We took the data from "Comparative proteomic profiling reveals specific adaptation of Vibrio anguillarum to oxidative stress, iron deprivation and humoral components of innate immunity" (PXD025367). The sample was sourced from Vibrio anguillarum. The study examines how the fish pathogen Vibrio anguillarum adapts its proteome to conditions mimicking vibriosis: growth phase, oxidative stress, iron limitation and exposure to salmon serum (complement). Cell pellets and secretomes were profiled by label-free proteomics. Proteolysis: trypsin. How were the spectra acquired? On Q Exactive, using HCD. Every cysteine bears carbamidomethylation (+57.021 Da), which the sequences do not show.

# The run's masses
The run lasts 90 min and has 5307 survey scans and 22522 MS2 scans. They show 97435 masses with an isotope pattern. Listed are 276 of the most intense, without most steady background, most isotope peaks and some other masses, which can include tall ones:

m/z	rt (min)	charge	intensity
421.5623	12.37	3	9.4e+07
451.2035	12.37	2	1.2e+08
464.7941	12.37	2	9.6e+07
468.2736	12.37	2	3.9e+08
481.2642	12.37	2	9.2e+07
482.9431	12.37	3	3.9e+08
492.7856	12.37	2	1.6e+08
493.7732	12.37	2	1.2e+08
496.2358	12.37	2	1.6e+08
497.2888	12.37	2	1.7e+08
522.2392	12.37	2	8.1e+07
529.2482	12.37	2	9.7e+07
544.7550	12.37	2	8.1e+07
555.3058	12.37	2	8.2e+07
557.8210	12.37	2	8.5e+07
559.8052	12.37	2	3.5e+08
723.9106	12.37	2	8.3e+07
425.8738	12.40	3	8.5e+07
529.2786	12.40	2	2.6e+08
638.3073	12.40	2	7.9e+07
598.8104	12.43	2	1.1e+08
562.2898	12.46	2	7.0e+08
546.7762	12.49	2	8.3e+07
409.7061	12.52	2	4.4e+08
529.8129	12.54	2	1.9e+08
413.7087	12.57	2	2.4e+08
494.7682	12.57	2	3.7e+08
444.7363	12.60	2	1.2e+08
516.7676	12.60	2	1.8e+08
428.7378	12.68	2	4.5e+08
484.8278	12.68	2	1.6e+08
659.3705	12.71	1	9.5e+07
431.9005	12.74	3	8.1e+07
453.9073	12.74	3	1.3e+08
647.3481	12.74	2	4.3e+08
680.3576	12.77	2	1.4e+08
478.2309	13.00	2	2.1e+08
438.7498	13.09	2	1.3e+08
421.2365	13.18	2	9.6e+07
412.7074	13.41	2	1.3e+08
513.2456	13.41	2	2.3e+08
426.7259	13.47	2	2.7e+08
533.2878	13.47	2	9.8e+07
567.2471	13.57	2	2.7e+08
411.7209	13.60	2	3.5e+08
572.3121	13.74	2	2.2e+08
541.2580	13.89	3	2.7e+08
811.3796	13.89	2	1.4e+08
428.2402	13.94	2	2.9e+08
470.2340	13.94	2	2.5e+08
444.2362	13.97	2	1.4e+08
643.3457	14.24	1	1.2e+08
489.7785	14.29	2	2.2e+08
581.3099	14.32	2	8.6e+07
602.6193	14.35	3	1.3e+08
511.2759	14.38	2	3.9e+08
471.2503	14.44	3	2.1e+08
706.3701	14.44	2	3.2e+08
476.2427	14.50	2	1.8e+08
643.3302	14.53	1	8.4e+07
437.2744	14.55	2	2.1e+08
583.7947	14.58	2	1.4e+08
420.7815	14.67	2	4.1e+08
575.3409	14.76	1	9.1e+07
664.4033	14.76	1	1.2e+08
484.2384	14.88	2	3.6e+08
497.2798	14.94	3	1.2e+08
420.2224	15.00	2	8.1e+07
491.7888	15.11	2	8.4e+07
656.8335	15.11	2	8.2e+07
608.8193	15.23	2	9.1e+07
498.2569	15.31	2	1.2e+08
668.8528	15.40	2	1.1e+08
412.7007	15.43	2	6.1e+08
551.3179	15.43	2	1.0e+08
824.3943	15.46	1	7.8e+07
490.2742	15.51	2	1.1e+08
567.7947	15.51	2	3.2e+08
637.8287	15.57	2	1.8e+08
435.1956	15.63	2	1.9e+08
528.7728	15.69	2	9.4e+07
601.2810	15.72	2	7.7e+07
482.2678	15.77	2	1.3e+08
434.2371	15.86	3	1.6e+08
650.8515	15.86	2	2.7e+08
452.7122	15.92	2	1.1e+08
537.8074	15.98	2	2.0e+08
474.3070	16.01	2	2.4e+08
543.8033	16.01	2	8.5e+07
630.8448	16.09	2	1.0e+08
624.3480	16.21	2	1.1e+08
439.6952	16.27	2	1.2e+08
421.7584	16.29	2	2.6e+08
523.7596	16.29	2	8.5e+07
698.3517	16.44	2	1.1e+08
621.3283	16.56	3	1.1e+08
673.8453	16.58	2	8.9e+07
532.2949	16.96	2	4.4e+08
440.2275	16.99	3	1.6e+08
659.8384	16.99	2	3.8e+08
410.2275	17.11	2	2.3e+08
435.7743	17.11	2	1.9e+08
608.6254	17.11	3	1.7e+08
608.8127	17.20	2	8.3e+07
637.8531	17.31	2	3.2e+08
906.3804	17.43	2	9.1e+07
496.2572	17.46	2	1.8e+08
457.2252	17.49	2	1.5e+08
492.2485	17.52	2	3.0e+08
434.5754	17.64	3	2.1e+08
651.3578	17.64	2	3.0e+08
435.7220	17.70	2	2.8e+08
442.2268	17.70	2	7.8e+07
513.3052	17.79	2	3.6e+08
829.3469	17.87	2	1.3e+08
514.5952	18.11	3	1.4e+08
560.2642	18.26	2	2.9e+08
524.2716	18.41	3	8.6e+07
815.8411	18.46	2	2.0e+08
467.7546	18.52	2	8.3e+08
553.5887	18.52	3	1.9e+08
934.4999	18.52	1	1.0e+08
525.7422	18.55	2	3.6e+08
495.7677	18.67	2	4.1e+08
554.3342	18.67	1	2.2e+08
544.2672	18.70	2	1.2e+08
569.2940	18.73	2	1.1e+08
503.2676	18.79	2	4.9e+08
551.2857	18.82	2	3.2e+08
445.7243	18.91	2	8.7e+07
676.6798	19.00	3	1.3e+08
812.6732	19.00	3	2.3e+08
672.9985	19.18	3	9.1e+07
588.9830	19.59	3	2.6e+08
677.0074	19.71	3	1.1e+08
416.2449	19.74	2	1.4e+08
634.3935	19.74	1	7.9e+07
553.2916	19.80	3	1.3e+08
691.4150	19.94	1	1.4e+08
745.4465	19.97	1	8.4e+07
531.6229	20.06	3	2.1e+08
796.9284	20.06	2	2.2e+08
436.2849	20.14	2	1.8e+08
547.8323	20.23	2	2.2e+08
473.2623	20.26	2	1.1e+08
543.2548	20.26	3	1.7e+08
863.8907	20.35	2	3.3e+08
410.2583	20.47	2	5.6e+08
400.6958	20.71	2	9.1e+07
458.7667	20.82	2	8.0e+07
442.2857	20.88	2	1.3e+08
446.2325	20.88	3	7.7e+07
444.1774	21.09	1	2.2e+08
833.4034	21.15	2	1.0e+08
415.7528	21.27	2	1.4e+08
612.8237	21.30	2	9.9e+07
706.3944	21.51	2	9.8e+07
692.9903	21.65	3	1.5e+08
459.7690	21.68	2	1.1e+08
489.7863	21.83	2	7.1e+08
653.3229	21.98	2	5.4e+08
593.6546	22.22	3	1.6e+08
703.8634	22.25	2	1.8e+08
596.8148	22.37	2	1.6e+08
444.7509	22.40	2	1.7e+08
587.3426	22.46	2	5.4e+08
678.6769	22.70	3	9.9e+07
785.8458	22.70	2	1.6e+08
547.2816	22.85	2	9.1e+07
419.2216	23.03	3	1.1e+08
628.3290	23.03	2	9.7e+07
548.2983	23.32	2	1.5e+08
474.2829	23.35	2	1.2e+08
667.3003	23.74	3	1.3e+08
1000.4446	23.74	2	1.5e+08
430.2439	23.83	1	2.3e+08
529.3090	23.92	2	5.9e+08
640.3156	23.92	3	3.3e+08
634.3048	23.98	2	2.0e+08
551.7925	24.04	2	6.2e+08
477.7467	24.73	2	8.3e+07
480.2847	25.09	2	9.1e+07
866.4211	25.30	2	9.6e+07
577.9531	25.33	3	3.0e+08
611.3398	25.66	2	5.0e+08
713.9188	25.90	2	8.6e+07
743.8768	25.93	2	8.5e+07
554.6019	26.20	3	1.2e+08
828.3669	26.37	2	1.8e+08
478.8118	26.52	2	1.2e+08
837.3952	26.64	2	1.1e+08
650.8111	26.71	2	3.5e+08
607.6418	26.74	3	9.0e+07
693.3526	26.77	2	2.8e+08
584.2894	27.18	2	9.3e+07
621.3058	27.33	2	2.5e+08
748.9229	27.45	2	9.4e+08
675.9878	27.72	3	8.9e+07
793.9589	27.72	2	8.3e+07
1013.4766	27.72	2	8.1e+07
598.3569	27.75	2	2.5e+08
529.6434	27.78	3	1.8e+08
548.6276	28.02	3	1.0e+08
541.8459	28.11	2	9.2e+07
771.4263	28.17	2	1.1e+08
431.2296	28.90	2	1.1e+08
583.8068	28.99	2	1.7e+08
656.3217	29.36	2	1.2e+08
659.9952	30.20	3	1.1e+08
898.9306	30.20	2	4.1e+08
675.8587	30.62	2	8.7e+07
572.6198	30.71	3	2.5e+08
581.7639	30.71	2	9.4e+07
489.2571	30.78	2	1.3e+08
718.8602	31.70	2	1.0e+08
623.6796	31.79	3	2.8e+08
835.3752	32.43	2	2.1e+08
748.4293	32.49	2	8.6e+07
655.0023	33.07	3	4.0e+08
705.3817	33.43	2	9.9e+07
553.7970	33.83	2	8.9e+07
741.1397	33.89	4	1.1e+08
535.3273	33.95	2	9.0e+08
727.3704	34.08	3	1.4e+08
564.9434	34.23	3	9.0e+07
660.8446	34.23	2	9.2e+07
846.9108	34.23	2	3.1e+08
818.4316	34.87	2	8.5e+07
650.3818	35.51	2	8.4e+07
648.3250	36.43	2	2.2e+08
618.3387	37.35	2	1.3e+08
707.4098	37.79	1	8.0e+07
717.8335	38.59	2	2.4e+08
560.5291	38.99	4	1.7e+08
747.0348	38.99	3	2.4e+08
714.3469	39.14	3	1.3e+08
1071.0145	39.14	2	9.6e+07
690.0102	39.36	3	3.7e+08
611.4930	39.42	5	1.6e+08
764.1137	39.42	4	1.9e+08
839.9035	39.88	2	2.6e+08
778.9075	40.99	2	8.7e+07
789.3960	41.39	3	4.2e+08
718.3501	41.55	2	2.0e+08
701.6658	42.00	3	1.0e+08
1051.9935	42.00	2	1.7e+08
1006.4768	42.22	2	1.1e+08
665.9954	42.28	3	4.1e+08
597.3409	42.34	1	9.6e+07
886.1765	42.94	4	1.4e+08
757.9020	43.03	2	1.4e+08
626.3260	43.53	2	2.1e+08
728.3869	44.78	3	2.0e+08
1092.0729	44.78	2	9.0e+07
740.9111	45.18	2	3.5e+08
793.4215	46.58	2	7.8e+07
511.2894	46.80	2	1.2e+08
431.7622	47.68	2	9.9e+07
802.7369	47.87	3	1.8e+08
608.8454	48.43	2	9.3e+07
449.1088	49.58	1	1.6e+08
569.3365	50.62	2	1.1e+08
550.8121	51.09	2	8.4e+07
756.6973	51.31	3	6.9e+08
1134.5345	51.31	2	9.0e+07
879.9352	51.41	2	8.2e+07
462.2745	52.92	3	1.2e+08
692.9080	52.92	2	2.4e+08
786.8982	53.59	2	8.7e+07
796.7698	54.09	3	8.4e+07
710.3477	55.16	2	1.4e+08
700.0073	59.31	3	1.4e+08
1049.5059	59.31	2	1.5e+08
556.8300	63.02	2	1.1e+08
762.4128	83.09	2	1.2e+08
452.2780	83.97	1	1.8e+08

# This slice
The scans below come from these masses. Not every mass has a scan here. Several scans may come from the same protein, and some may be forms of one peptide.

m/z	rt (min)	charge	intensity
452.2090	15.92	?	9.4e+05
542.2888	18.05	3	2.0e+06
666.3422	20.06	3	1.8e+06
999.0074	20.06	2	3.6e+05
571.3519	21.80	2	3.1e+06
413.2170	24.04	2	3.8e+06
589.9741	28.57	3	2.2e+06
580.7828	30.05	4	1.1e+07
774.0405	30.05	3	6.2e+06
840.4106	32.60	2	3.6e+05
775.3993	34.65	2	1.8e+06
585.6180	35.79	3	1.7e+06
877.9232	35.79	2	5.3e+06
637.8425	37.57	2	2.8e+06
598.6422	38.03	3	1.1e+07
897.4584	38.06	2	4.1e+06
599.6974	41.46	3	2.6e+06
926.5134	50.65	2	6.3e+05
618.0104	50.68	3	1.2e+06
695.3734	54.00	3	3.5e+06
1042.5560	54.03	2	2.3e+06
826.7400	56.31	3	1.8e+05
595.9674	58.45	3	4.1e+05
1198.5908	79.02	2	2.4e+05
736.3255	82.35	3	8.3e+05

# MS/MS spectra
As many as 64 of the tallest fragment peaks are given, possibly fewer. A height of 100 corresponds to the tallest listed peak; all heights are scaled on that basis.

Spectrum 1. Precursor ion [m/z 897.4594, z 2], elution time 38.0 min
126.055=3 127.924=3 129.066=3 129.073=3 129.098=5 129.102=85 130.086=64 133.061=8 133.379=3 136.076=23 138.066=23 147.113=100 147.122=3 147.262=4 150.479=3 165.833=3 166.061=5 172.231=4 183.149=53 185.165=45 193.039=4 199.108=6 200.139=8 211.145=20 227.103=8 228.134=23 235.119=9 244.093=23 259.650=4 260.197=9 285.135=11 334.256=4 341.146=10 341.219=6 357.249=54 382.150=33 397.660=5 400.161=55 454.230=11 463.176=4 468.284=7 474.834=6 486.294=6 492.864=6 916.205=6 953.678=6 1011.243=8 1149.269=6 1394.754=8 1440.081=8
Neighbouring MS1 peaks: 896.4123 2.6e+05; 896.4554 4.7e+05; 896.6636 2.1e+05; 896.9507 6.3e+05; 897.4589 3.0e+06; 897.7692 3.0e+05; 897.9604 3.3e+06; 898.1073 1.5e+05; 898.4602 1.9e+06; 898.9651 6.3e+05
Best candidate: DFHPENLVDQIEPLK
Confidence: fairly confident
Close rivals: none
Source protein: Type VI secretion system contractile sheath small subunit (tssB, A0A191W4D2)
Assignments: 147.113 -> y1, 129.102 -> y1-H2O, 130.086 -> y1-NH3, 400.161 -> b3, 357.249 -> y3, 183.149 -> int. PL-CO, 382.150 -> b3-H2O, 244.093 -> int. EN, 228.134 -> int. NL, 211.145 -> int. PL, 454.230 -> int. PENL, 285.135 -> int. FH, 341.146 -> int. PEN, 260.197 -> y2, 235.119 -> int. HP, 1394.754 -> y12, 227.103 -> int. PE, 200.139 -> int. NL-CO, 468.284 -> y4-H2O, 199.108 -> int. PE-CO, 486.294 -> y4

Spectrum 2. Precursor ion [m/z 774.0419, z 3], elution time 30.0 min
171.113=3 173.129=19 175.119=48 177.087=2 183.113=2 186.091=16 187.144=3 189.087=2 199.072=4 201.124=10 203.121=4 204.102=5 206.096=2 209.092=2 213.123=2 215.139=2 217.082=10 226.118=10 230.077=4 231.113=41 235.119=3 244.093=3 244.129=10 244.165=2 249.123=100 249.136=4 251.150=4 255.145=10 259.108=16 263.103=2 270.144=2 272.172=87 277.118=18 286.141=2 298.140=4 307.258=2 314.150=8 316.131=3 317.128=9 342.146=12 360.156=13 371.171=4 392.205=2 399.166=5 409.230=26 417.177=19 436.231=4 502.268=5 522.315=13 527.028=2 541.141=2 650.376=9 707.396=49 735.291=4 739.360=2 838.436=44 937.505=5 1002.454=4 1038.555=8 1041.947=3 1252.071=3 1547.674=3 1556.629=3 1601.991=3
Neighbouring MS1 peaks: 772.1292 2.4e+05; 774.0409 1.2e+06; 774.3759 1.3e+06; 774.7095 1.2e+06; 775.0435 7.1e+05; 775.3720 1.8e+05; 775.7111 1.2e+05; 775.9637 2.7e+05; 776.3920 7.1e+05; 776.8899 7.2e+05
Best candidate: EFTGIDKDNFDTVMGQIHPR
Confidence: confident
Close rivals: none
Source protein: Type VI secretion system contractile sheath small subunit (tssB, A0A191W4D2)
Assignments: 249.123 -> a2, 272.172 -> y2, 707.396 -> y6, 175.119 -> y1, 838.436 -> y7, 409.230 -> y3, 173.129 -> int. TV-CO, 417.177 -> b4-H2O, 277.118 -> b2, 259.108 -> b2-H2O, 360.156 -> b3-H2O, 522.315 -> y4, 217.082 -> int. DT, 244.129 -> int. DK, 255.145 -> y2-NH3, 201.124 -> int. TV, 650.376 -> y5, 317.128 -> int. MGQ, 1038.555 -> y9, 937.505 -> y8, 230.077 -> int. DN, 436.231 -> int. GQIH, 199.072 -> int. DT-H2O, 251.150 -> int. IH, 1002.454 -> b9-H2O, 171.113 -> int. GI, 235.119 -> int. HP, 189.087 -> int. DT-CO, 286.141 -> int. GID, 392.205 -> y3-NH3, 263.103 -> int. FD, 183.113 -> int. TV-H2O

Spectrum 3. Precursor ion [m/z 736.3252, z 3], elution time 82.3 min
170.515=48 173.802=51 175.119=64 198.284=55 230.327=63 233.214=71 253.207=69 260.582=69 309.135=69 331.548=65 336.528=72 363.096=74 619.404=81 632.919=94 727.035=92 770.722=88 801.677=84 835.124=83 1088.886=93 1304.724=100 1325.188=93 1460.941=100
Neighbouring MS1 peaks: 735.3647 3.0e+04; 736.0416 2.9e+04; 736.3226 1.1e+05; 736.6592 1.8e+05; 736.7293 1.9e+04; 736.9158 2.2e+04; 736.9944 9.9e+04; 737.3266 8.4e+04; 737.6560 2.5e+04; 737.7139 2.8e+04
Best candidate: no confident match

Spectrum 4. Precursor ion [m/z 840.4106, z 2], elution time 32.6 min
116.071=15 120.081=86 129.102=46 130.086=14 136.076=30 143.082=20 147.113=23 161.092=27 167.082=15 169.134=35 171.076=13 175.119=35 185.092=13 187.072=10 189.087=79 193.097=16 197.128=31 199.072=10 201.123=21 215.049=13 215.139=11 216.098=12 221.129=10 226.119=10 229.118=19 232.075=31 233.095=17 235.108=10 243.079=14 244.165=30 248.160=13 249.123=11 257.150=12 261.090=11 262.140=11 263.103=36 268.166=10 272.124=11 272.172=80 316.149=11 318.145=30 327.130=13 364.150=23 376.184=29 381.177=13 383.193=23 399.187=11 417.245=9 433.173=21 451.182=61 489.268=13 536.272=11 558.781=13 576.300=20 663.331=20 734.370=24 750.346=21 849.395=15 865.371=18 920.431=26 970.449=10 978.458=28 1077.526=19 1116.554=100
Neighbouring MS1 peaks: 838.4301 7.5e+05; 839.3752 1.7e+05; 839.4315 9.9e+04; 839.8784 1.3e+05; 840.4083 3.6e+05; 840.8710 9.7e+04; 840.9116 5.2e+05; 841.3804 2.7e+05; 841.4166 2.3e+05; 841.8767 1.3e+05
Best candidate: STFDLPVADASSLNDK
Confidence: confident
Close rivals: none
Source protein: SAM-dependent methyltransferase (DYL72_01140, A0A289GCU5)
Assignments: 1116.554 -> y11, 120.081 -> immonium F, 189.087 -> b2, 451.182 -> b4, 129.102 -> y1-H2O, 263.103 -> int. FD, 169.134 -> int. PV-CO, 197.128 -> int. PV, 318.145 -> b3-H2O, 376.184 -> y3, 161.092 -> a2, 920.431 -> y9, 734.370 -> y7, 147.113 -> y1, 383.193 -> int. PVAD, 364.150 -> int. TFD, 201.123 -> int. SL, 433.173 -> b4-H2O, 663.331 -> y6, 576.300 -> y5, 229.118 -> int. DL, 849.395 -> y8, 130.086 -> y1-NH3, 171.076 -> b2-H2O, 558.781 -> y11++, 489.268 -> y4, 262.140 -> y2, 249.123 -> int. TF, 268.166 -> int. PVA, 187.072 -> int. AD, 221.129 -> int. TF-CO, 235.108 -> int. FD-CO

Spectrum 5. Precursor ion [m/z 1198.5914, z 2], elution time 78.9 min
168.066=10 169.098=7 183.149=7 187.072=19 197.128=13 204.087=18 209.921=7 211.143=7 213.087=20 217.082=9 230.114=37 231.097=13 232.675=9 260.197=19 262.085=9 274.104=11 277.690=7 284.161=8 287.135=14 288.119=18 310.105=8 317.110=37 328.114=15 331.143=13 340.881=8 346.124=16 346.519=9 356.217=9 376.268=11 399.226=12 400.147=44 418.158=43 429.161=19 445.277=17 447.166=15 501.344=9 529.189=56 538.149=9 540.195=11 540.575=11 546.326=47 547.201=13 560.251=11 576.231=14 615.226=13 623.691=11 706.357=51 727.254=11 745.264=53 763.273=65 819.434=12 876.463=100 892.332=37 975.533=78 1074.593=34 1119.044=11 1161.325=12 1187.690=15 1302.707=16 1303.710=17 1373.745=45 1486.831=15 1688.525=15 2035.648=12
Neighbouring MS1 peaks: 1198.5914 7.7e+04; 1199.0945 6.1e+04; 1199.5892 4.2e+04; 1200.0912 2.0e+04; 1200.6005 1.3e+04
Best candidate: unknown

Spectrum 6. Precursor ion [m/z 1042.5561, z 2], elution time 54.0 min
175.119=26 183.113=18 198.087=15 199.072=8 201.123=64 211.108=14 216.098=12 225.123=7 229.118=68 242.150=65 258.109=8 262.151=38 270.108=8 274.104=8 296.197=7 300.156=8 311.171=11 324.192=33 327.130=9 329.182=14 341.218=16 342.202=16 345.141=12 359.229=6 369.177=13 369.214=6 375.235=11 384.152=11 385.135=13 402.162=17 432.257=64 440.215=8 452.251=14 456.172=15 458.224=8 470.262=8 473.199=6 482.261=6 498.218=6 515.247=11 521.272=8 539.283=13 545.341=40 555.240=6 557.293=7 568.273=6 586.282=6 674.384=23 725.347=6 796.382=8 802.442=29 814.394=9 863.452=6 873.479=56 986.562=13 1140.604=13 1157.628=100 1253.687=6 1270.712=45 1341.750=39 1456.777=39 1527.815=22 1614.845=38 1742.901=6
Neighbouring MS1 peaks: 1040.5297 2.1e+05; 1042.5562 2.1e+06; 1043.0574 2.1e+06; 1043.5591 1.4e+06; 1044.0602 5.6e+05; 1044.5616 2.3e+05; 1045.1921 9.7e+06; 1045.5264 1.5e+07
Best candidate: EVLQSADAINGLAQELGLSR
Confidence: confident
Close rivals: none
Source protein: Type VI secretion system contractile sheath small subunit (tssB, A0A191W4D2)
Assignments: 1157.628 -> y11, 229.118 -> b2, 242.150 -> int. LQ, 201.123 -> a2, 432.257 -> y4, 873.479 -> y8, 1270.712 -> y12, 545.341 -> y5, 1341.750 -> y13, 1456.777 -> y14, 262.151 -> y2, 1614.845 -> y16, 324.192 -> b3-H2O, 802.442 -> y7, 175.119 -> y1, 674.384 -> y6, 1527.815 -> y15, 402.162 -> int. QSAD, 341.218 -> int. VLQ, 342.202 -> b3, 198.087 -> int. QS-H2O, 452.251 -> b4-H2O, 329.182 -> int. LQS, 211.108 -> b2-H2O, 539.283 -> b5-H2O, 1140.604 -> y11-NH3, 986.562 -> y9, 216.098 -> int. QS, 345.141 -> int. SADA, 311.171 -> int. LQS-H2O, 375.235 -> y3, 814.394 -> b8, 470.262 -> b4, 274.104 -> int. SAD, 258.109 -> int. QE, 796.382 -> b8-H2O, 300.156 -> int. DAI, 557.293 -> b5, 725.347 -> b7-H2O, 1742.901 -> y17, 1253.687 -> y12-NH3

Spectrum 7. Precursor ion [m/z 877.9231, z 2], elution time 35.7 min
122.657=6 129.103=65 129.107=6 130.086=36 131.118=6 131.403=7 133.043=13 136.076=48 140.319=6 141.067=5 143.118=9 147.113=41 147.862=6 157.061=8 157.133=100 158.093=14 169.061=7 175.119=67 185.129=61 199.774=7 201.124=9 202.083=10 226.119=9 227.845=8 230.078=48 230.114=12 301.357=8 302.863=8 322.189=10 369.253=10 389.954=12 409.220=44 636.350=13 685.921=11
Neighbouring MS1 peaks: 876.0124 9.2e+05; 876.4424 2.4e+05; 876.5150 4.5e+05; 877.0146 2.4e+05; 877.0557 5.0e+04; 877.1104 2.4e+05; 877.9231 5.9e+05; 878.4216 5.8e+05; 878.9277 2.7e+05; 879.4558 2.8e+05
Best candidate: LANDDSQFEVNLSFR
Confidence: fairly confident
Close rivals: none
Source protein: Type VI secretion system contractile sheath small subunit (tssB, A0A191W4D2)
Assignments: 157.133 -> a2, 175.119 -> y1, 185.129 -> b2, 230.078 -> int. ND, 409.220 -> y3, 158.093 -> y1-NH3, 636.350 -> y5, 202.083 -> int. ND-CO, 322.189 -> y2, 201.124 -> int. LS

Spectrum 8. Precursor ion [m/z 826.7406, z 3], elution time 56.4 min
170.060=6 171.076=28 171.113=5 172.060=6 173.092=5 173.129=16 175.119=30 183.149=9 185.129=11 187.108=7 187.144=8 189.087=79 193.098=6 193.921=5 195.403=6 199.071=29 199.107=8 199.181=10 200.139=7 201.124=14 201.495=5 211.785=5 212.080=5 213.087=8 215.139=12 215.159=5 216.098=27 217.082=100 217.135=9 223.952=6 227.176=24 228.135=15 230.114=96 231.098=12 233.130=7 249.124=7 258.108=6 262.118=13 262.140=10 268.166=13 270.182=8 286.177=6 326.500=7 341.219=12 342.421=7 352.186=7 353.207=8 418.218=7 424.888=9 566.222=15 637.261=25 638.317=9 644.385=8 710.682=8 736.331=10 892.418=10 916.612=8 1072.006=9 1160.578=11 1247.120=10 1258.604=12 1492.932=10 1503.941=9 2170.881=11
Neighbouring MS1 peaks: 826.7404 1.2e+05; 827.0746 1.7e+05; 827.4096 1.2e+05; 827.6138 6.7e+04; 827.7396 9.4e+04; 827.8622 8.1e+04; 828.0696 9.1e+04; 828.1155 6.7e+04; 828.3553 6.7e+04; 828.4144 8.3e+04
Best candidate: SEFNTAIIMITHDLGVVAGSCDK
Confidence: fairly confident
Close rivals: none
Source protein: ABC transporter ATP-binding protein (EAY46_02340, A0ABR9Z0F8)
Assignments: 217.082 -> b2, 189.087 -> a2, 199.071 -> b2-H2O, 216.098 -> int. AGS, 637.261 -> y6, 228.135 -> int. VAG, 566.222 -> y5, 268.166 -> int. TAI-H2O, 892.418 -> y9, 262.140 -> y2, 736.331 -> y7, 270.182 -> int. LGV, 286.177 -> int. TAI

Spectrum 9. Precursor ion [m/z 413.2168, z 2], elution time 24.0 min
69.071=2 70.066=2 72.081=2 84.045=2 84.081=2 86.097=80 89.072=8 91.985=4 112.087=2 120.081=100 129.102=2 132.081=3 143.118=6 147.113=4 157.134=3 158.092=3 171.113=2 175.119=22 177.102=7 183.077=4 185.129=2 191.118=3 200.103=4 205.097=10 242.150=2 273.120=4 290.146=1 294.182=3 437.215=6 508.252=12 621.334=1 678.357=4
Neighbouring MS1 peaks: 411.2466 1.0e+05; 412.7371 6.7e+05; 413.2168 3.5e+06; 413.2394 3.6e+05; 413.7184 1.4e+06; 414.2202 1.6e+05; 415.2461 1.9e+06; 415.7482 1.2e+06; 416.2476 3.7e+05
Best candidate: FGIAFDR
Confidence: confident
Close rivals: none
Source protein: Diaminopimelate decarboxylase (lysA, A0AAW4BGJ4)
Assignments: 120.081 -> immonium F, 86.097 -> immonium L/I, 175.119 -> y1, 508.252 -> y4, 205.097 -> b2, 177.102 -> a2, 437.215 -> y3, 143.118 -> int. GI-CO, 273.120 -> y2-NH3, 678.357 -> y6, 157.134 -> int. IA-CO, 158.092 -> y1-NH3, 185.129 -> int. IA, 171.113 -> int. GI, 242.150 -> int. GIA, 112.087 -> immonium R-NH3, 290.146 -> y2, 621.334 -> y5

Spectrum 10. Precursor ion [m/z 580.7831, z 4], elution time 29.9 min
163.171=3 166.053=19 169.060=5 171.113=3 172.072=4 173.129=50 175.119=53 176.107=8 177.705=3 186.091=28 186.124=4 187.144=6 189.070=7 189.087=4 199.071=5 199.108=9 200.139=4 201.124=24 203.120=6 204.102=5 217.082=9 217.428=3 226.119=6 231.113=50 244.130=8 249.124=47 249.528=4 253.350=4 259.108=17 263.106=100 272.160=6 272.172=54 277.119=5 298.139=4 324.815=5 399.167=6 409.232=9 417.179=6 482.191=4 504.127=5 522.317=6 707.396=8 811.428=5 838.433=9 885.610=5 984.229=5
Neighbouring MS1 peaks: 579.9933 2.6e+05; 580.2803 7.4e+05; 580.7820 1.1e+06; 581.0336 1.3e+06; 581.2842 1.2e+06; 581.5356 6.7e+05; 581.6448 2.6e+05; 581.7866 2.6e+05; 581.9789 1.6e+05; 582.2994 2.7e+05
Same neutral mass as scan 2, at another charge and at about the same time. The peaks in common include scan 2's b2, y1, y2, y3, y4, y6 and y7.
Best candidate: EFTGIDKDNFDTVMGQIHPR
Confidence: fairly confident
Close rivals: none
Source protein: Type VI secretion system contractile sheath small subunit (tssB, A0A191W4D2)
Assignments: 272.172 -> y2, 175.119 -> y1, 249.124 -> a2, 259.108 -> b2-H2O, 409.232 -> y3, 838.433 -> y7, 707.396 -> y6, 272.160 -> int. TGI, 522.317 -> y4, 417.179 -> b4-H2O, 277.119 -> b2

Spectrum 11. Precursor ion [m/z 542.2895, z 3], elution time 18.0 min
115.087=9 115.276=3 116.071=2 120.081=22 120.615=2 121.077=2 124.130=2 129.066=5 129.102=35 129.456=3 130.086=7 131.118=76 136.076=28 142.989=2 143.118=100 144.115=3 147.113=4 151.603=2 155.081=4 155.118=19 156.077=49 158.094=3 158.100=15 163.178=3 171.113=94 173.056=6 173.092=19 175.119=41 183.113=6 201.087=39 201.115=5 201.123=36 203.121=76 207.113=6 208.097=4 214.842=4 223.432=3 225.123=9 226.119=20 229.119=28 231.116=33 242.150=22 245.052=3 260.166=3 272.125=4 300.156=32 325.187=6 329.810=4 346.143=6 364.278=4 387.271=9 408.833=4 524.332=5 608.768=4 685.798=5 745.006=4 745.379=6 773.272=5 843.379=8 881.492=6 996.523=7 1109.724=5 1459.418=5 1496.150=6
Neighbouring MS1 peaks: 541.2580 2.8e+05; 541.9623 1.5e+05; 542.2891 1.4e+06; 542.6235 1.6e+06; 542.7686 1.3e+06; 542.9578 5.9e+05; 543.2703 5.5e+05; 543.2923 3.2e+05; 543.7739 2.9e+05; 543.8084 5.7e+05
Best candidate: VAEVMVDGAQTHLVR
Confidence: leaning
Close rivals: none
Source protein: Diaminopimelate decarboxylase (lysA, A0AAW4BGJ4), if the peptide is right
Assignments: 143.118 -> a2, 171.113 -> b2, 175.119 -> y1, 300.156 -> b3, 387.271 -> y3, 996.523 -> y9, 346.143 -> int. MVD, 881.492 -> y8, 524.332 -> y4, 272.125 -> int. VDG, 158.094 -> y1-NH3

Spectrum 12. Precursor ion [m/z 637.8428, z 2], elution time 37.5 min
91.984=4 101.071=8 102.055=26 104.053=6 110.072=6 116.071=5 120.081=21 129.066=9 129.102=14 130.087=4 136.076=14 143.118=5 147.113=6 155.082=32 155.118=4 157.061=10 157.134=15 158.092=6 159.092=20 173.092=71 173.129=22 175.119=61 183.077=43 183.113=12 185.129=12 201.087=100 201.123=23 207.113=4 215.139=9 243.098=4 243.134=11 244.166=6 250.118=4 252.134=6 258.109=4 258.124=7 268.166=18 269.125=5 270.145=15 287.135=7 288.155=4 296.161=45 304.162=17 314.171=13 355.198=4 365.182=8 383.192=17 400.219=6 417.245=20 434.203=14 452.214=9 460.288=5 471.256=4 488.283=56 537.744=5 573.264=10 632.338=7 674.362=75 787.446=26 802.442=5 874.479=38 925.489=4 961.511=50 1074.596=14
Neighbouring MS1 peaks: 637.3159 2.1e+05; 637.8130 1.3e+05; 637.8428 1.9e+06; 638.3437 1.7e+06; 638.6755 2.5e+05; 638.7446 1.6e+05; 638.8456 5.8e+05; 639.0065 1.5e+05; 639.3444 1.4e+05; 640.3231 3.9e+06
Best candidate: EALSSLWALER
Confidence: confident
Close rivals: none
Source protein: Diaminopimelate decarboxylase (lysA, A0AAW4BGJ4)
Assignments: 201.087 -> b2, 674.362 -> y5, 173.092 -> a2, 175.119 -> y1, 488.283 -> y4, 961.511 -> y8, 296.161 -> b3-H2O, 183.077 -> b2-H2O, 874.479 -> y7, 787.446 -> y6, 102.055 -> a1, 201.123 -> int. LS, 173.129 -> int. LS-CO, 159.092 -> immonium W, 417.245 -> y3, 304.162 -> y2, 383.192 -> b4-H2O, 157.134 -> int. AL-CO, 270.145 -> int. LSS-H2O, 1074.596 -> y9, 314.171 -> b3, 183.113 -> int. LS-H2O, 185.129 -> int. AL, 243.134 -> int. LE, 215.139 -> int. LE-CO, 258.124 -> int. WA, 287.135 -> y2-NH3, 158.092 -> y1-NH3, 400.219 -> y3-NH3, 471.256 -> y4-NH3, 288.155 -> int. LSS

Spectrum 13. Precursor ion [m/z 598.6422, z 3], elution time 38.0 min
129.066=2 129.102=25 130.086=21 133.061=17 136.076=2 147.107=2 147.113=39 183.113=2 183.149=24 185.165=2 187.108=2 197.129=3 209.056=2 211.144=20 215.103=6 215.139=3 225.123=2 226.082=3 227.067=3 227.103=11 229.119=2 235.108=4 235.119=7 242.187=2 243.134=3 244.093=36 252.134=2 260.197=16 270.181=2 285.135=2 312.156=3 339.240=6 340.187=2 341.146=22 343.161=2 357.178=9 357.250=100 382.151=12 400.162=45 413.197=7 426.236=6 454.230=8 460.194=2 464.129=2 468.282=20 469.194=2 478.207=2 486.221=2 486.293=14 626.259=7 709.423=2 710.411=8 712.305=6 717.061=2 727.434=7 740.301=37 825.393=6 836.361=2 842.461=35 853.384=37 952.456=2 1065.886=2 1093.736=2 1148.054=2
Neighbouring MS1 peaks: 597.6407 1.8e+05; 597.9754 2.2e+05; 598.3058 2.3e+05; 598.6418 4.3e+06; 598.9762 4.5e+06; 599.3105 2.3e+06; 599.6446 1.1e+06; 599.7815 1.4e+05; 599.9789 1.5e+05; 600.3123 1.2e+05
Same neutral mass as scan 1, in a different charge state and at about the same time. Shared peaks include scan 1's b3, y1, y2, y3 and y4.
Best candidate: DFHPENLVDQIEPLK
Confidence: confident
Close rivals: none
Source protein: Type VI secretion system contractile sheath small subunit (tssB, A0A191W4D2)
Assignments: 357.250 -> y3, 400.162 -> b3, 147.113 -> y1, 740.301 -> b6, 853.384 -> b7, 244.093 -> int. EN, 842.461 -> y7, 129.102 -> y1-H2O, 183.149 -> int. PL-CO, 341.146 -> int. PEN, 130.086 -> y1-NH3, 211.144 -> int. PL, 468.282 -> y4-H2O, 260.197 -> y2, 486.293 -> y4, 382.151 -> b3-H2O, 227.103 -> int. PE, 357.178 -> int. ENL, 454.230 -> int. PENL, 710.411 -> y6-NH3, 727.434 -> y6, 626.259 -> b5, 235.119 -> int. HP, 712.305 -> a6, 215.103 -> int. VD, 825.393 -> a7, 339.240 -> y3-H2O, 235.108 -> a2, 226.082 -> int. EN-H2O, 243.134 -> int. IE, 215.139 -> int. IE-CO, 225.123 -> int. IE-H2O, 836.361 -> b7-NH3, 242.187 -> y2-H2O, 709.423 -> y6-H2O, 343.161 -> int. VDQ, 187.108 -> int. VD-CO, 340.187 -> int. IEP, 285.135 -> int. FH, 952.456 -> b8, 486.221 -> int. DQIE, 478.207 -> int. HPEN

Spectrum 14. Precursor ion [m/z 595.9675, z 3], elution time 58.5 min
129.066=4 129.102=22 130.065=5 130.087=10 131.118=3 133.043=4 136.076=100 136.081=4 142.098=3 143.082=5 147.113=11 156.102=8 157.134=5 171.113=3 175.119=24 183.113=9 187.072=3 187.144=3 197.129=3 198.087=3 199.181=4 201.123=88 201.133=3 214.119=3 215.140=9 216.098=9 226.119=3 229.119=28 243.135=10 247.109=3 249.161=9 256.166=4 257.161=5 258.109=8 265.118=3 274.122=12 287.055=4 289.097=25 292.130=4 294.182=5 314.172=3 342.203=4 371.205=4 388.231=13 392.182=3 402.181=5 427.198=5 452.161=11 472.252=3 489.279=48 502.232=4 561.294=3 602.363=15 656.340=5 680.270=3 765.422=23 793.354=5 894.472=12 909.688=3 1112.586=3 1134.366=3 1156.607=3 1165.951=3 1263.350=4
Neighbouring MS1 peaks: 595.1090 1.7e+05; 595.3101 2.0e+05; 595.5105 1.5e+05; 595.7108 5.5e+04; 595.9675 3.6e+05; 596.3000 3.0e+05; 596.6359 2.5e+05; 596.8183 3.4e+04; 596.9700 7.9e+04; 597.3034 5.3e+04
Best candidate: DILCQYVEYITNVR
Confidence: confident
Close rivals: none
Source protein: ribonucleoside-diphosphate reductase (EAY46_06555, A0ABR9Z2P7)
Assignments: 136.076 -> immonium Y, 201.123 -> a2, 489.279 -> y4, 229.119 -> b2, 289.097 -> int. CQ, 175.119 -> y1, 765.422 -> y6, 602.363 -> y5, 388.231 -> y3, 894.472 -> y7, 274.122 -> int. LC, 452.161 -> int. CQY, 215.140 -> int. IT, 216.098 -> int. TN, 402.181 -> int. LCQ, 257.161 -> y2-NH3, 793.354 -> b6, 342.203 -> b3, 133.043 -> immonium C(cam), 502.232 -> b4, 371.205 -> y3-NH3, 292.130 -> int. QY, 214.119 -> int. NV, 472.252 -> y4-NH3, 1156.607 -> y9, 198.087 -> int. TN-H2O, 392.182 -> int. YVE, 197.129 -> int. IT-H2O, 187.144 -> int. IT-CO

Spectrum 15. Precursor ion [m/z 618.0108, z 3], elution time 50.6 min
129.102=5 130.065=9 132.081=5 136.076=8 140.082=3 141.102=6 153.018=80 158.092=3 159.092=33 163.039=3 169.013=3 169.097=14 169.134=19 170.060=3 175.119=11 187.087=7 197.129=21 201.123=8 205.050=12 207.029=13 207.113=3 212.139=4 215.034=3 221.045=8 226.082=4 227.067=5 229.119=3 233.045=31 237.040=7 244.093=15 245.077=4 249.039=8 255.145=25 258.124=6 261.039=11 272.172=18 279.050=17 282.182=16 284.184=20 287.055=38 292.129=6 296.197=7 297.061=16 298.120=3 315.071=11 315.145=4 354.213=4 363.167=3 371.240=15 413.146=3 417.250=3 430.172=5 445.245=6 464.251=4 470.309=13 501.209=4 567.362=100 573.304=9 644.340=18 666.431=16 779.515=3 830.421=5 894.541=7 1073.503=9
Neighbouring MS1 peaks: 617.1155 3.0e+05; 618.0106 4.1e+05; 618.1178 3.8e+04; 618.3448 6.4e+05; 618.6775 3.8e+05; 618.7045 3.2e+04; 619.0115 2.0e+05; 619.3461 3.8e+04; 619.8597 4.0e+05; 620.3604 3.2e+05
Best candidate: PALYQAWQDIVPVVPR
Confidence: confident
Close rivals: none
Source protein: Diaminopimelate decarboxylase (lysA, A0AAW4BGJ4)
Assignments: 567.362 -> y5, 159.092 -> immonium W, 255.145 -> y2-NH3, 197.129 -> int. VP, 284.184 -> y5++, 169.134 -> int. VP-CO, 644.340 -> b6, 272.172 -> y2, 282.182 -> b3, 666.431 -> y6, 371.240 -> y3, 244.093 -> int. QD, 169.097 -> b2, 470.309 -> y4, 175.119 -> y1, 573.304 -> b5, 1073.503 -> b9, 201.123 -> int. DI-CO, 136.076 -> immonium Y, 296.197 -> int. VPV, 894.541 -> y8, 258.124 -> int. AW, 445.245 -> b4, 292.129 -> int. YQ, 141.102 -> a2, 430.172 -> int. WQD, 830.421 -> b7, 354.213 -> y3-NH3, 315.145 -> int. WQ, 501.209 -> int. AWQD, 417.250 -> a4, 229.119 -> int. DI, 779.515 -> y7, 363.167 -> int. YQA, 158.092 -> y1-NH3

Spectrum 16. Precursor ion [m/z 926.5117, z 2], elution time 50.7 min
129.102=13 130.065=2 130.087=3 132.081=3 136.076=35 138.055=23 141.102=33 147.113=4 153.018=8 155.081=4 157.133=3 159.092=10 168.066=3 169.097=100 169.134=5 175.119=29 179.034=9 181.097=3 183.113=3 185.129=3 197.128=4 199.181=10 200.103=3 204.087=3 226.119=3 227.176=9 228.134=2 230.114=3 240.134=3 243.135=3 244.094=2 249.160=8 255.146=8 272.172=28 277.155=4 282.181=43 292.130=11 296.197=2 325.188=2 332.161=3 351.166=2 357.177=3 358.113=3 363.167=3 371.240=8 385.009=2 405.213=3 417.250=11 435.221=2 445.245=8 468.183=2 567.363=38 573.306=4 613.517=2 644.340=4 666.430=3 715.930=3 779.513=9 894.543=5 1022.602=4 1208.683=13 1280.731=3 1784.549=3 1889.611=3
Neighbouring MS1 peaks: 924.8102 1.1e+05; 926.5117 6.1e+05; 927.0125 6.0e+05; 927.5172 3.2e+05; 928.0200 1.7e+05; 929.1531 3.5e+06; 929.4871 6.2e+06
Same neutral mass as scan 15, at another charge and at about the same time. Recurring here: that scan's b6, y1, y2, y3, y5, y6, y7 and y8.
Best candidate: PALYQAWQDIVPVVPR
Confidence: confident
Close rivals: none
Source protein: Diaminopimelate decarboxylase (lysA, A0AAW4BGJ4)
Assignments: 169.097 -> b2, 282.181 -> b3, 567.363 -> y5, 136.076 -> immonium Y, 141.102 -> a2, 175.119 -> y1, 272.172 -> y2, 1208.683 -> y10, 292.130 -> int. YQ, 417.250 -> a4, 159.092 -> immonium W, 779.513 -> y7, 255.146 -> y2-NH3, 249.160 -> int. LY-CO, 371.240 -> y3, 445.245 -> b4, 894.543 -> y8, 169.134 -> int. VP-CO, 1022.602 -> y9, 277.155 -> int. LY, 197.128 -> int. VP, 573.306 -> b5, 644.340 -> b6, 357.177 -> int. QDI, 405.213 -> int. LYQ, 200.103 -> int. QA, 157.133 -> int. AL-CO, 185.129 -> int. AL, 363.167 -> int. YQA, 666.430 -> y6, 296.197 -> int. VPV, 244.094 -> int. QD

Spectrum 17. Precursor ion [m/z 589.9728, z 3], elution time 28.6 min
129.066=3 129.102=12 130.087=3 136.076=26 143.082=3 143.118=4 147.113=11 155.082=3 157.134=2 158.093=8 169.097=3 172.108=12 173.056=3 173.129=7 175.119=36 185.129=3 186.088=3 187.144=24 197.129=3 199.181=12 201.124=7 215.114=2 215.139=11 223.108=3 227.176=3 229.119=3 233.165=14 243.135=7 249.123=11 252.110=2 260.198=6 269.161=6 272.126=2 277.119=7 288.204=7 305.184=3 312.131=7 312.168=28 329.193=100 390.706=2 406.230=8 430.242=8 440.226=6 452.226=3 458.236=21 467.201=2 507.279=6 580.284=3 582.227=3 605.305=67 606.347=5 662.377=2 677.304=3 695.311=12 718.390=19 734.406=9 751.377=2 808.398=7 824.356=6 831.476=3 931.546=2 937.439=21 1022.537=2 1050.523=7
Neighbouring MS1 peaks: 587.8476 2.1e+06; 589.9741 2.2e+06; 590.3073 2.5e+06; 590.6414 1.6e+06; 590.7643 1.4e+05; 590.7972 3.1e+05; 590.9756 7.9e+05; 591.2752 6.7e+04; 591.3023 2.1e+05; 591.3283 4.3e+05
Best candidate: LSNHQDLELIFEPGR
Confidence: confident
Close rivals: none
Source protein: Diaminopimelate decarboxylase (lysA, A0AAW4BGJ4)
Assignments: 329.193 -> y3, 605.305 -> y5, 175.119 -> y1, 312.168 -> y3-NH3, 937.439 -> b8, 458.236 -> y4, 718.390 -> y6, 695.311 -> b6, 199.181 -> int. LI-CO, 249.123 -> int. FE-CO, 158.093 -> y1-NH3, 277.119 -> int. FE, 201.124 -> b2, 173.129 -> a2, 808.398 -> b7, 1050.523 -> b9, 243.135 -> int. LE, 440.226 -> y4-H2O, 831.476 -> y7, 155.082 -> int. PG, 580.284 -> b5, 677.304 -> b6-H2O, 227.176 -> int. LI, 229.119 -> int. DL, 452.226 -> b4, 215.114 -> y2-NH3, 252.110 -> int. NH, 467.201 -> int. SNHQ
Further peaks fit a co-eluting peptide: TLETDGYAAIQVTTGTK/3 at m/z 590.30, with 147.113 -> y1, 215.139 -> b2, 305.184 -> y3, 406.230 -> y4, 507.279 -> y5, 606.347 -> y6, 734.406 -> y7

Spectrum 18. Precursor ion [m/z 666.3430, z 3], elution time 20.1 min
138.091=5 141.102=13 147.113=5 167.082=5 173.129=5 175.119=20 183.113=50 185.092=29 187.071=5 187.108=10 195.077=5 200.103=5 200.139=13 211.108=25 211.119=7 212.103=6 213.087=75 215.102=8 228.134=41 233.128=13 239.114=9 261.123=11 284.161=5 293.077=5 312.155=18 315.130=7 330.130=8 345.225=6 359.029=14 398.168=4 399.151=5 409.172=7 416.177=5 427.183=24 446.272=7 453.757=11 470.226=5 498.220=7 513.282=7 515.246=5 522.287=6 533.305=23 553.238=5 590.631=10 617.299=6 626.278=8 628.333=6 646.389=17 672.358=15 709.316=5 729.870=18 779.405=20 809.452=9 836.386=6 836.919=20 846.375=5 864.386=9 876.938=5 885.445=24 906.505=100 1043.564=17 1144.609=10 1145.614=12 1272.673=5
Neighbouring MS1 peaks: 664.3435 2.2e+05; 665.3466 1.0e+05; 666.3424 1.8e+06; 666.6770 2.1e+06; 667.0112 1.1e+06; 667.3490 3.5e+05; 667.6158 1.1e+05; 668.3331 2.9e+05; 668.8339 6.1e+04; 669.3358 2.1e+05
Best candidate: INPDVDAQTHPYISTGLR
Confidence: confident
Close rivals: none
Source protein: Diaminopimelate decarboxylase (lysA, A0AAW4BGJ4)
Assignments: 906.505 -> y8, 213.087 -> int. PD, 228.134 -> b2, 185.092 -> int. PD-CO, 211.108 -> b2-NH3, 427.183 -> int. PDVD, 885.445 -> y16++, 533.305 -> y5, 836.919 -> y15++, 779.405 -> y14++, 175.119 -> y1, 312.155 -> int. PDV, 729.870 -> y13++, 1043.564 -> y9, 646.389 -> y6, 672.358 -> y12++, 200.139 -> a2, 233.128 -> int. PY-CO, 1145.614 -> y10 isotope, 453.757 -> y8++, 261.123 -> int. PY, 1144.609 -> y10, 590.631 -> y16+++, 187.108 -> int. DV-CO, 809.452 -> y7, 239.114 -> int. TH, 626.278 -> int. PDVDAQ, 215.102 -> int. DV, 330.130 -> int. DVD, 498.220 -> int. PDVDA, 446.272 -> y4, 315.130 -> int. DAQ, 513.282 -> y9-H2O++, 211.119 -> int. TH-CO, 212.103 -> int. NP, 836.386 -> b8-NH3, 522.287 -> y9++, 345.225 -> y3, 200.103 -> int. AQ, 416.177 -> int. DAQT, 1272.673 -> y11, 876.938 -> y16-NH3++, 187.071 -> int. DA

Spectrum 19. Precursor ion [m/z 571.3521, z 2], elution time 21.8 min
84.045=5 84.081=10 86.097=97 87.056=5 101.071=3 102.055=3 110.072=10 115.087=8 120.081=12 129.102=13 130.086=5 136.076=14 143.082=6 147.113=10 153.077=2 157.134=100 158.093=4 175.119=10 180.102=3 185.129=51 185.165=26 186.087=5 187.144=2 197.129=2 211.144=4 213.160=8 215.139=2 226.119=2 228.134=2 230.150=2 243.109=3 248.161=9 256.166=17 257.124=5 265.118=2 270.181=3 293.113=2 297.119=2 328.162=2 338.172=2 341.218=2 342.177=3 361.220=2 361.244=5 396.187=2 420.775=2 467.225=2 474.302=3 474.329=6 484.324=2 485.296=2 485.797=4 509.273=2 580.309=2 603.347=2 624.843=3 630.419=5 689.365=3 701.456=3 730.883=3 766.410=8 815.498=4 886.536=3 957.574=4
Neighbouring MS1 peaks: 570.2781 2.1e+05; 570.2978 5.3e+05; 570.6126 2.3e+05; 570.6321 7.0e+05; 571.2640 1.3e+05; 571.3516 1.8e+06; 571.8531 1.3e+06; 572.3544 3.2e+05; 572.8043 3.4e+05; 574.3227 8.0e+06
Best candidate: AIAANAGVLLTK
Confidence: confident
Close rivals: none
Source protein: Diaminopimelate decarboxylase (lysA, A0AAW4BGJ4)
Assignments: 157.134 -> a2, 86.097 -> immonium L/I, 185.129 -> b2, 185.165 -> int. VL-CO, 256.166 -> b3, 129.102 -> y1-H2O, 84.081 -> immonium K-NH3, 147.113 -> y1, 248.161 -> y2, 213.160 -> int. VL, 115.087 -> int. AA-CO, 143.082 -> int. AA, 474.329 -> y4, 361.244 -> y3, 630.419 -> y6, 130.086 -> y1-NH3, 87.056 -> immonium N, 257.124 -> int. AAN, 186.087 -> int. AN, 957.574 -> y10, 158.093 -> int. AN-CO, 815.498 -> y8, 701.456 -> y7, 270.181 -> int. GVL, 886.536 -> y9, 342.177 -> int. NAGV, 243.109 -> int. NAG, 215.139 -> int. LT, 230.150 -> y2-H2O, 228.134 -> int. AGV, 328.162 -> int. AANA, 197.129 -> int. LT-H2O, 187.144 -> int. LT-CO, 341.218 -> int. AGVL

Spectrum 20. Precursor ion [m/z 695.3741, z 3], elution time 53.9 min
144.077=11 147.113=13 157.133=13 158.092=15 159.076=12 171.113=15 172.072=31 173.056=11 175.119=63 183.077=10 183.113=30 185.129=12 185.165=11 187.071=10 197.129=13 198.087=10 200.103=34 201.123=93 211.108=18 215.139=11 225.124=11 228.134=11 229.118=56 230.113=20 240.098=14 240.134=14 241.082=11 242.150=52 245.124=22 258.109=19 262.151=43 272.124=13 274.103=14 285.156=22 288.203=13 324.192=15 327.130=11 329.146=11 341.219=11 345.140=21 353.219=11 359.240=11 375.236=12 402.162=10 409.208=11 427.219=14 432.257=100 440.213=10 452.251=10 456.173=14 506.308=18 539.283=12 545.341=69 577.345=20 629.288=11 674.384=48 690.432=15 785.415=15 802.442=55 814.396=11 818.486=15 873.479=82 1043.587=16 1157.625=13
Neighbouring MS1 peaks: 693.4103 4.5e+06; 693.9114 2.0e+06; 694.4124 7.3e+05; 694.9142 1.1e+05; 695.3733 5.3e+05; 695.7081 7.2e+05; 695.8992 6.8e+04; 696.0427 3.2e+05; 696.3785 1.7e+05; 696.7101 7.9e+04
The same neutral mass as scan 6, in a different charge state and at about the same time. Recurring here: that scan's y2, y3, y4, y5, y6, y7, y8 and y11.
Best candidate: EVLQSADAINGLAQELGLSR
Confidence: confident
Close rivals: none
Source protein: Type VI secretion system contractile sheath small subunit (tssB, A0A191W4D2)
Assignments: 432.257 -> y4, 201.123 -> a2, 873.479 -> y8, 545.341 -> y5, 175.119 -> y1, 229.118 -> b2, 802.442 -> y7, 242.150 -> int. LQ, 674.384 -> y6, 262.151 -> y2, 200.103 -> int. AQ, 172.072 -> int. NG, 245.124 -> y2-NH3, 285.156 -> int. ING, 345.140 -> int. SADA, 230.113 -> int. QE-CO, 258.109 -> int. QE, 211.108 -> b2-H2O, 1043.587 -> y10, 324.192 -> b3-H2O, 785.415 -> y7-NH3, 171.113 -> int. GL, 158.092 -> y1-NH3, 240.098 -> int. QE-H2O, 274.103 -> int. SAD, 157.133 -> int. AI-CO, 1157.625 -> y11, 159.076 -> int. SA, 185.129 -> int. AI, 375.236 -> y3, 539.283 -> b5-H2O, 144.077 -> int. NG-CO, 228.134 -> int. IN, 341.219 -> int. VLQ, 329.146 -> int. AQE, 814.396 -> b8, 187.071 -> int. AD, 452.251 -> b4-H2O, 402.162 -> int. QSAD

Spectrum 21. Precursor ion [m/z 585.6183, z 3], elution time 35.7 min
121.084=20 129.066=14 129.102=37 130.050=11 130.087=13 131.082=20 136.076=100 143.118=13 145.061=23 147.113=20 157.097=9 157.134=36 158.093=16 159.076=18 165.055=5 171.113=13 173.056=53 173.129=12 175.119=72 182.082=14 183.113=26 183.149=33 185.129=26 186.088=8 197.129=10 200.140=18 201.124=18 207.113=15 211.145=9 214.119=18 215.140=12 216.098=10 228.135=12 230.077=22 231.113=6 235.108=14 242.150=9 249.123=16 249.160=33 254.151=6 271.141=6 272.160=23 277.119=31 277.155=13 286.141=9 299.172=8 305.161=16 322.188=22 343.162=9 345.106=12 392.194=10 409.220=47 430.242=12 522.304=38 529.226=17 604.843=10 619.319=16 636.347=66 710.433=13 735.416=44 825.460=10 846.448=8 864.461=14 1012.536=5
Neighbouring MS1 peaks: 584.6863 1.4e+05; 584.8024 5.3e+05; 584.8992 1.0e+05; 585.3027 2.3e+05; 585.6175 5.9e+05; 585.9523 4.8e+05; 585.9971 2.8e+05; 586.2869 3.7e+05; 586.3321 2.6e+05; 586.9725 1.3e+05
Same neutral mass as scan 7, at another charge and at about the same time. Shared peaks include that scan's b2, y1, y2, y3 and y5.
Best candidate: LANDDSQFEVNLSFR
Confidence: confident
Close rivals: none
Source protein: Type VI secretion system contractile sheath small subunit (tssB, A0A191W4D2)
Assignments: 175.119 -> y1, 636.347 -> y5, 409.220 -> y3, 735.416 -> y6, 522.304 -> y4, 157.134 -> a2, 185.129 -> b2, 322.188 -> y2, 529.226 -> b5, 619.319 -> y5-NH3, 305.161 -> y2-NH3, 158.093 -> y1-NH3, 864.461 -> y7, 345.106 -> int. NDD, 392.194 -> y3-NH3, 343.162 -> int. EVN, 846.448 -> y7-H2O, 299.172 -> b3

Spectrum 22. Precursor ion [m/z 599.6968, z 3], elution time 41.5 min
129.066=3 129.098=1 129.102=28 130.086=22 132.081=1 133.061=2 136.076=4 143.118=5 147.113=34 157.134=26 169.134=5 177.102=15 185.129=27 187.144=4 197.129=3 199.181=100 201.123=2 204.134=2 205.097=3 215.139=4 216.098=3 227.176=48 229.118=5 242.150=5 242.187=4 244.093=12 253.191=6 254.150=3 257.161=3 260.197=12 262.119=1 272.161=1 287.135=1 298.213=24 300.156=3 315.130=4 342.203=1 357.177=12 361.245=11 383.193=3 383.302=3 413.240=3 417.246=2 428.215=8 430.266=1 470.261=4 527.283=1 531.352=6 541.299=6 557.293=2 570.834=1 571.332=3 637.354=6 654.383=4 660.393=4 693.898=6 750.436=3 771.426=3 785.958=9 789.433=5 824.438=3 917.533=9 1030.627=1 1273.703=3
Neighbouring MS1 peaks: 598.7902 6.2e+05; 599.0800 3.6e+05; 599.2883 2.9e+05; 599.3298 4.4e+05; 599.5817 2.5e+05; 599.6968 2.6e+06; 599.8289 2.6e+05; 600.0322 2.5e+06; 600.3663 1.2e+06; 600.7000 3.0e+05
Best candidate: LLALIDQLKEEGITIK
Confidence: confident
Close rivals: none
Source protein: Diaminopimelate decarboxylase (lysA, A0AAW4BGJ4)
Assignments: 199.181 -> a2, 227.176 -> b2, 147.113 -> y1, 129.102 -> y1-H2O, 298.213 -> b3, 130.086 -> y1-NH3, 357.177 -> int. IDQ, 260.197 -> y2, 244.093 -> int. DQ, 361.245 -> y3, 785.958 -> y14++, 917.533 -> y8, 531.352 -> y5, 637.354 -> y11++, 693.898 -> y12++, 229.118 -> int. ID, 789.433 -> y7, 242.150 -> int. QL, 660.393 -> y6, 215.139 -> int. IT, 470.261 -> int. LIDQ, 187.144 -> int. IT-CO, 242.187 -> y2-H2O, 413.240 -> int. ALID, 197.129 -> int. IT-H2O, 254.150 -> int. GIT-H2O, 750.436 -> y13++, 1273.703 -> y11, 771.426 -> y7-H2O, 571.332 -> y10-NH3++, 216.098 -> int. DQ-CO, 201.123 -> int. ID-CO, 570.834 -> y10-H2O++, 342.203 -> int. LID, 272.161 -> int. GIT
Further peaks fit a co-eluting peptide: IADQLVVGGGIANTFIAAAGHNVGK/4 at m/z 599.08, with 185.129 -> b2, 204.134 -> y2, 300.156 -> b3, 417.246 -> y4, 428.215 -> b4, 541.299 -> b5, 824.438 -> y9

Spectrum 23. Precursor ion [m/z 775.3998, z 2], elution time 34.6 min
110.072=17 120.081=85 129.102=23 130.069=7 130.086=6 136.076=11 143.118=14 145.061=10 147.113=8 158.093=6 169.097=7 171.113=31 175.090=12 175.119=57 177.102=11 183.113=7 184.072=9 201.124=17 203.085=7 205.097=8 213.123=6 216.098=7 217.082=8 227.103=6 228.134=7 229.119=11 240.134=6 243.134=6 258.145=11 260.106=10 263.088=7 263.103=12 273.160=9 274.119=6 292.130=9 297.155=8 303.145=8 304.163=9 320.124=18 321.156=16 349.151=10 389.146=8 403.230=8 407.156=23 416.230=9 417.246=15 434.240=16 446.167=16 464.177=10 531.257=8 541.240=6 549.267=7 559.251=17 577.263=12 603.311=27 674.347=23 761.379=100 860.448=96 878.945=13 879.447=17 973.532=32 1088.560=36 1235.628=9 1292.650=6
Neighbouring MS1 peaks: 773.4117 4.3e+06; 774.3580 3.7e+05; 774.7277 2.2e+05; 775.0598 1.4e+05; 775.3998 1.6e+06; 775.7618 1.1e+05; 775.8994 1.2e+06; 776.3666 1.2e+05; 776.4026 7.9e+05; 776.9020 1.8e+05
Best candidate: LGSGFDIVSAGELER
Confidence: confident
Close rivals: none
Source protein: Diaminopimelate decarboxylase (lysA, A0AAW4BGJ4)
Assignments: 761.379 -> y7, 860.448 -> y8, 120.081 -> immonium F, 175.119 -> y1, 1088.560 -> y10, 973.532 -> y9, 171.113 -> b2, 603.311 -> y5, 674.347 -> y6, 407.156 -> int. SGFD, 320.124 -> int. GFD, 201.124 -> int. DI-CO, 559.251 -> b6-H2O, 417.246 -> y3, 143.118 -> a2, 577.263 -> b6, 263.103 -> int. FD, 229.119 -> int. DI, 177.102 -> int. GF-CO, 258.145 -> b3, 349.151 -> int. GSGF, 145.061 -> int. GS, 292.130 -> int. SGF, 304.163 -> y2, 1235.628 -> y11, 205.097 -> int. GF, 297.155 -> b4-H2O, 549.267 -> a6, 216.098 -> int. SAG, 158.093 -> y1-NH3, 243.134 -> int. EL, 240.134 -> b3-H2O, 274.119 -> int. SGF-H2O, 1292.650 -> y12

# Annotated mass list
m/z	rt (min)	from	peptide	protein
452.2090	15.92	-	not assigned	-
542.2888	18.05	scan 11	VAEVMVDGAQTHLVR (uncertain)	lysA, if the peptide is right
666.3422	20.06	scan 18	INPDVDAQTHPYISTGLR	lysA
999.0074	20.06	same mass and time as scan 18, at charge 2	INPDVDAQTHPYISTGLR	lysA
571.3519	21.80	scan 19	AIAANAGVLLTK	lysA
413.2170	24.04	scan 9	FGIAFDR	lysA
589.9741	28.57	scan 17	LSNHQDLELIFEPGR	lysA
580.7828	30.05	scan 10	EFTGIDKDNFDTVMGQIHPR	tssB
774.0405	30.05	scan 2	EFTGIDKDNFDTVMGQIHPR	tssB
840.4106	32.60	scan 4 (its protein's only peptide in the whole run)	STFDLPVADASSLNDK	SAM-dependent methyltransferase (A0A289GCU5) (rests on one peptide)
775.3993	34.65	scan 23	LGSGFDIVSAGELER	lysA
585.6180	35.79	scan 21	LANDDSQFEVNLSFR	tssB
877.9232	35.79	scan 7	LANDDSQFEVNLSFR	tssB
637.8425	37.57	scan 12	EALSSLWALER	lysA
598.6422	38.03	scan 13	DFHPENLVDQIEPLK	tssB
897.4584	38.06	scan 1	DFHPENLVDQIEPLK	tssB
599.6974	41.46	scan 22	LLALIDQLKEEGITIK	lysA
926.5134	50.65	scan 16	PALYQAWQDIVPVVPR	lysA
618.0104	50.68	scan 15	PALYQAWQDIVPVVPR	lysA
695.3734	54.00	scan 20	EVLQSADAINGLAQELGLSR	tssB
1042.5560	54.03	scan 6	EVLQSADAINGLAQELGLSR	tssB
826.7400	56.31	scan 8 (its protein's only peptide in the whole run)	SEFNTAIIMITHDLGVVAGSCDK	ABC transporter ATP-binding protein (A0ABR9Z0F8) (rests on one peptide)
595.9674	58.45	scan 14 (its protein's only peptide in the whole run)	DILCQYVEYITNVR	ribonucleoside-diphosphate reductase (A0ABR9Z2P7) (rests on one peptide)
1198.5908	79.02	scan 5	not assigned	-
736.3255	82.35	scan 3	not assigned	-

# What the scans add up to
- Scans 1, 2, 6, 7, 10, 13, 20 and 21: 4 peptides of Type VI secretion system contractile sheath small subunit (tssB, A0A191W4D2). These scans cover residues 58-77, 86-100, 104-118 and 146-165 of its 169 residues.
- Scans 9, 12, 15, 16, 17, 18, 19, 22 and 23: 8 peptides of Diaminopimelate decarboxylase (lysA, A0AAW4BGJ4). These scans cover residues 75-89, 151-168, 172-178, 218-233, 264-290, 315-330 and 403-413 of its 417 residues. Scan 11 may belong here too.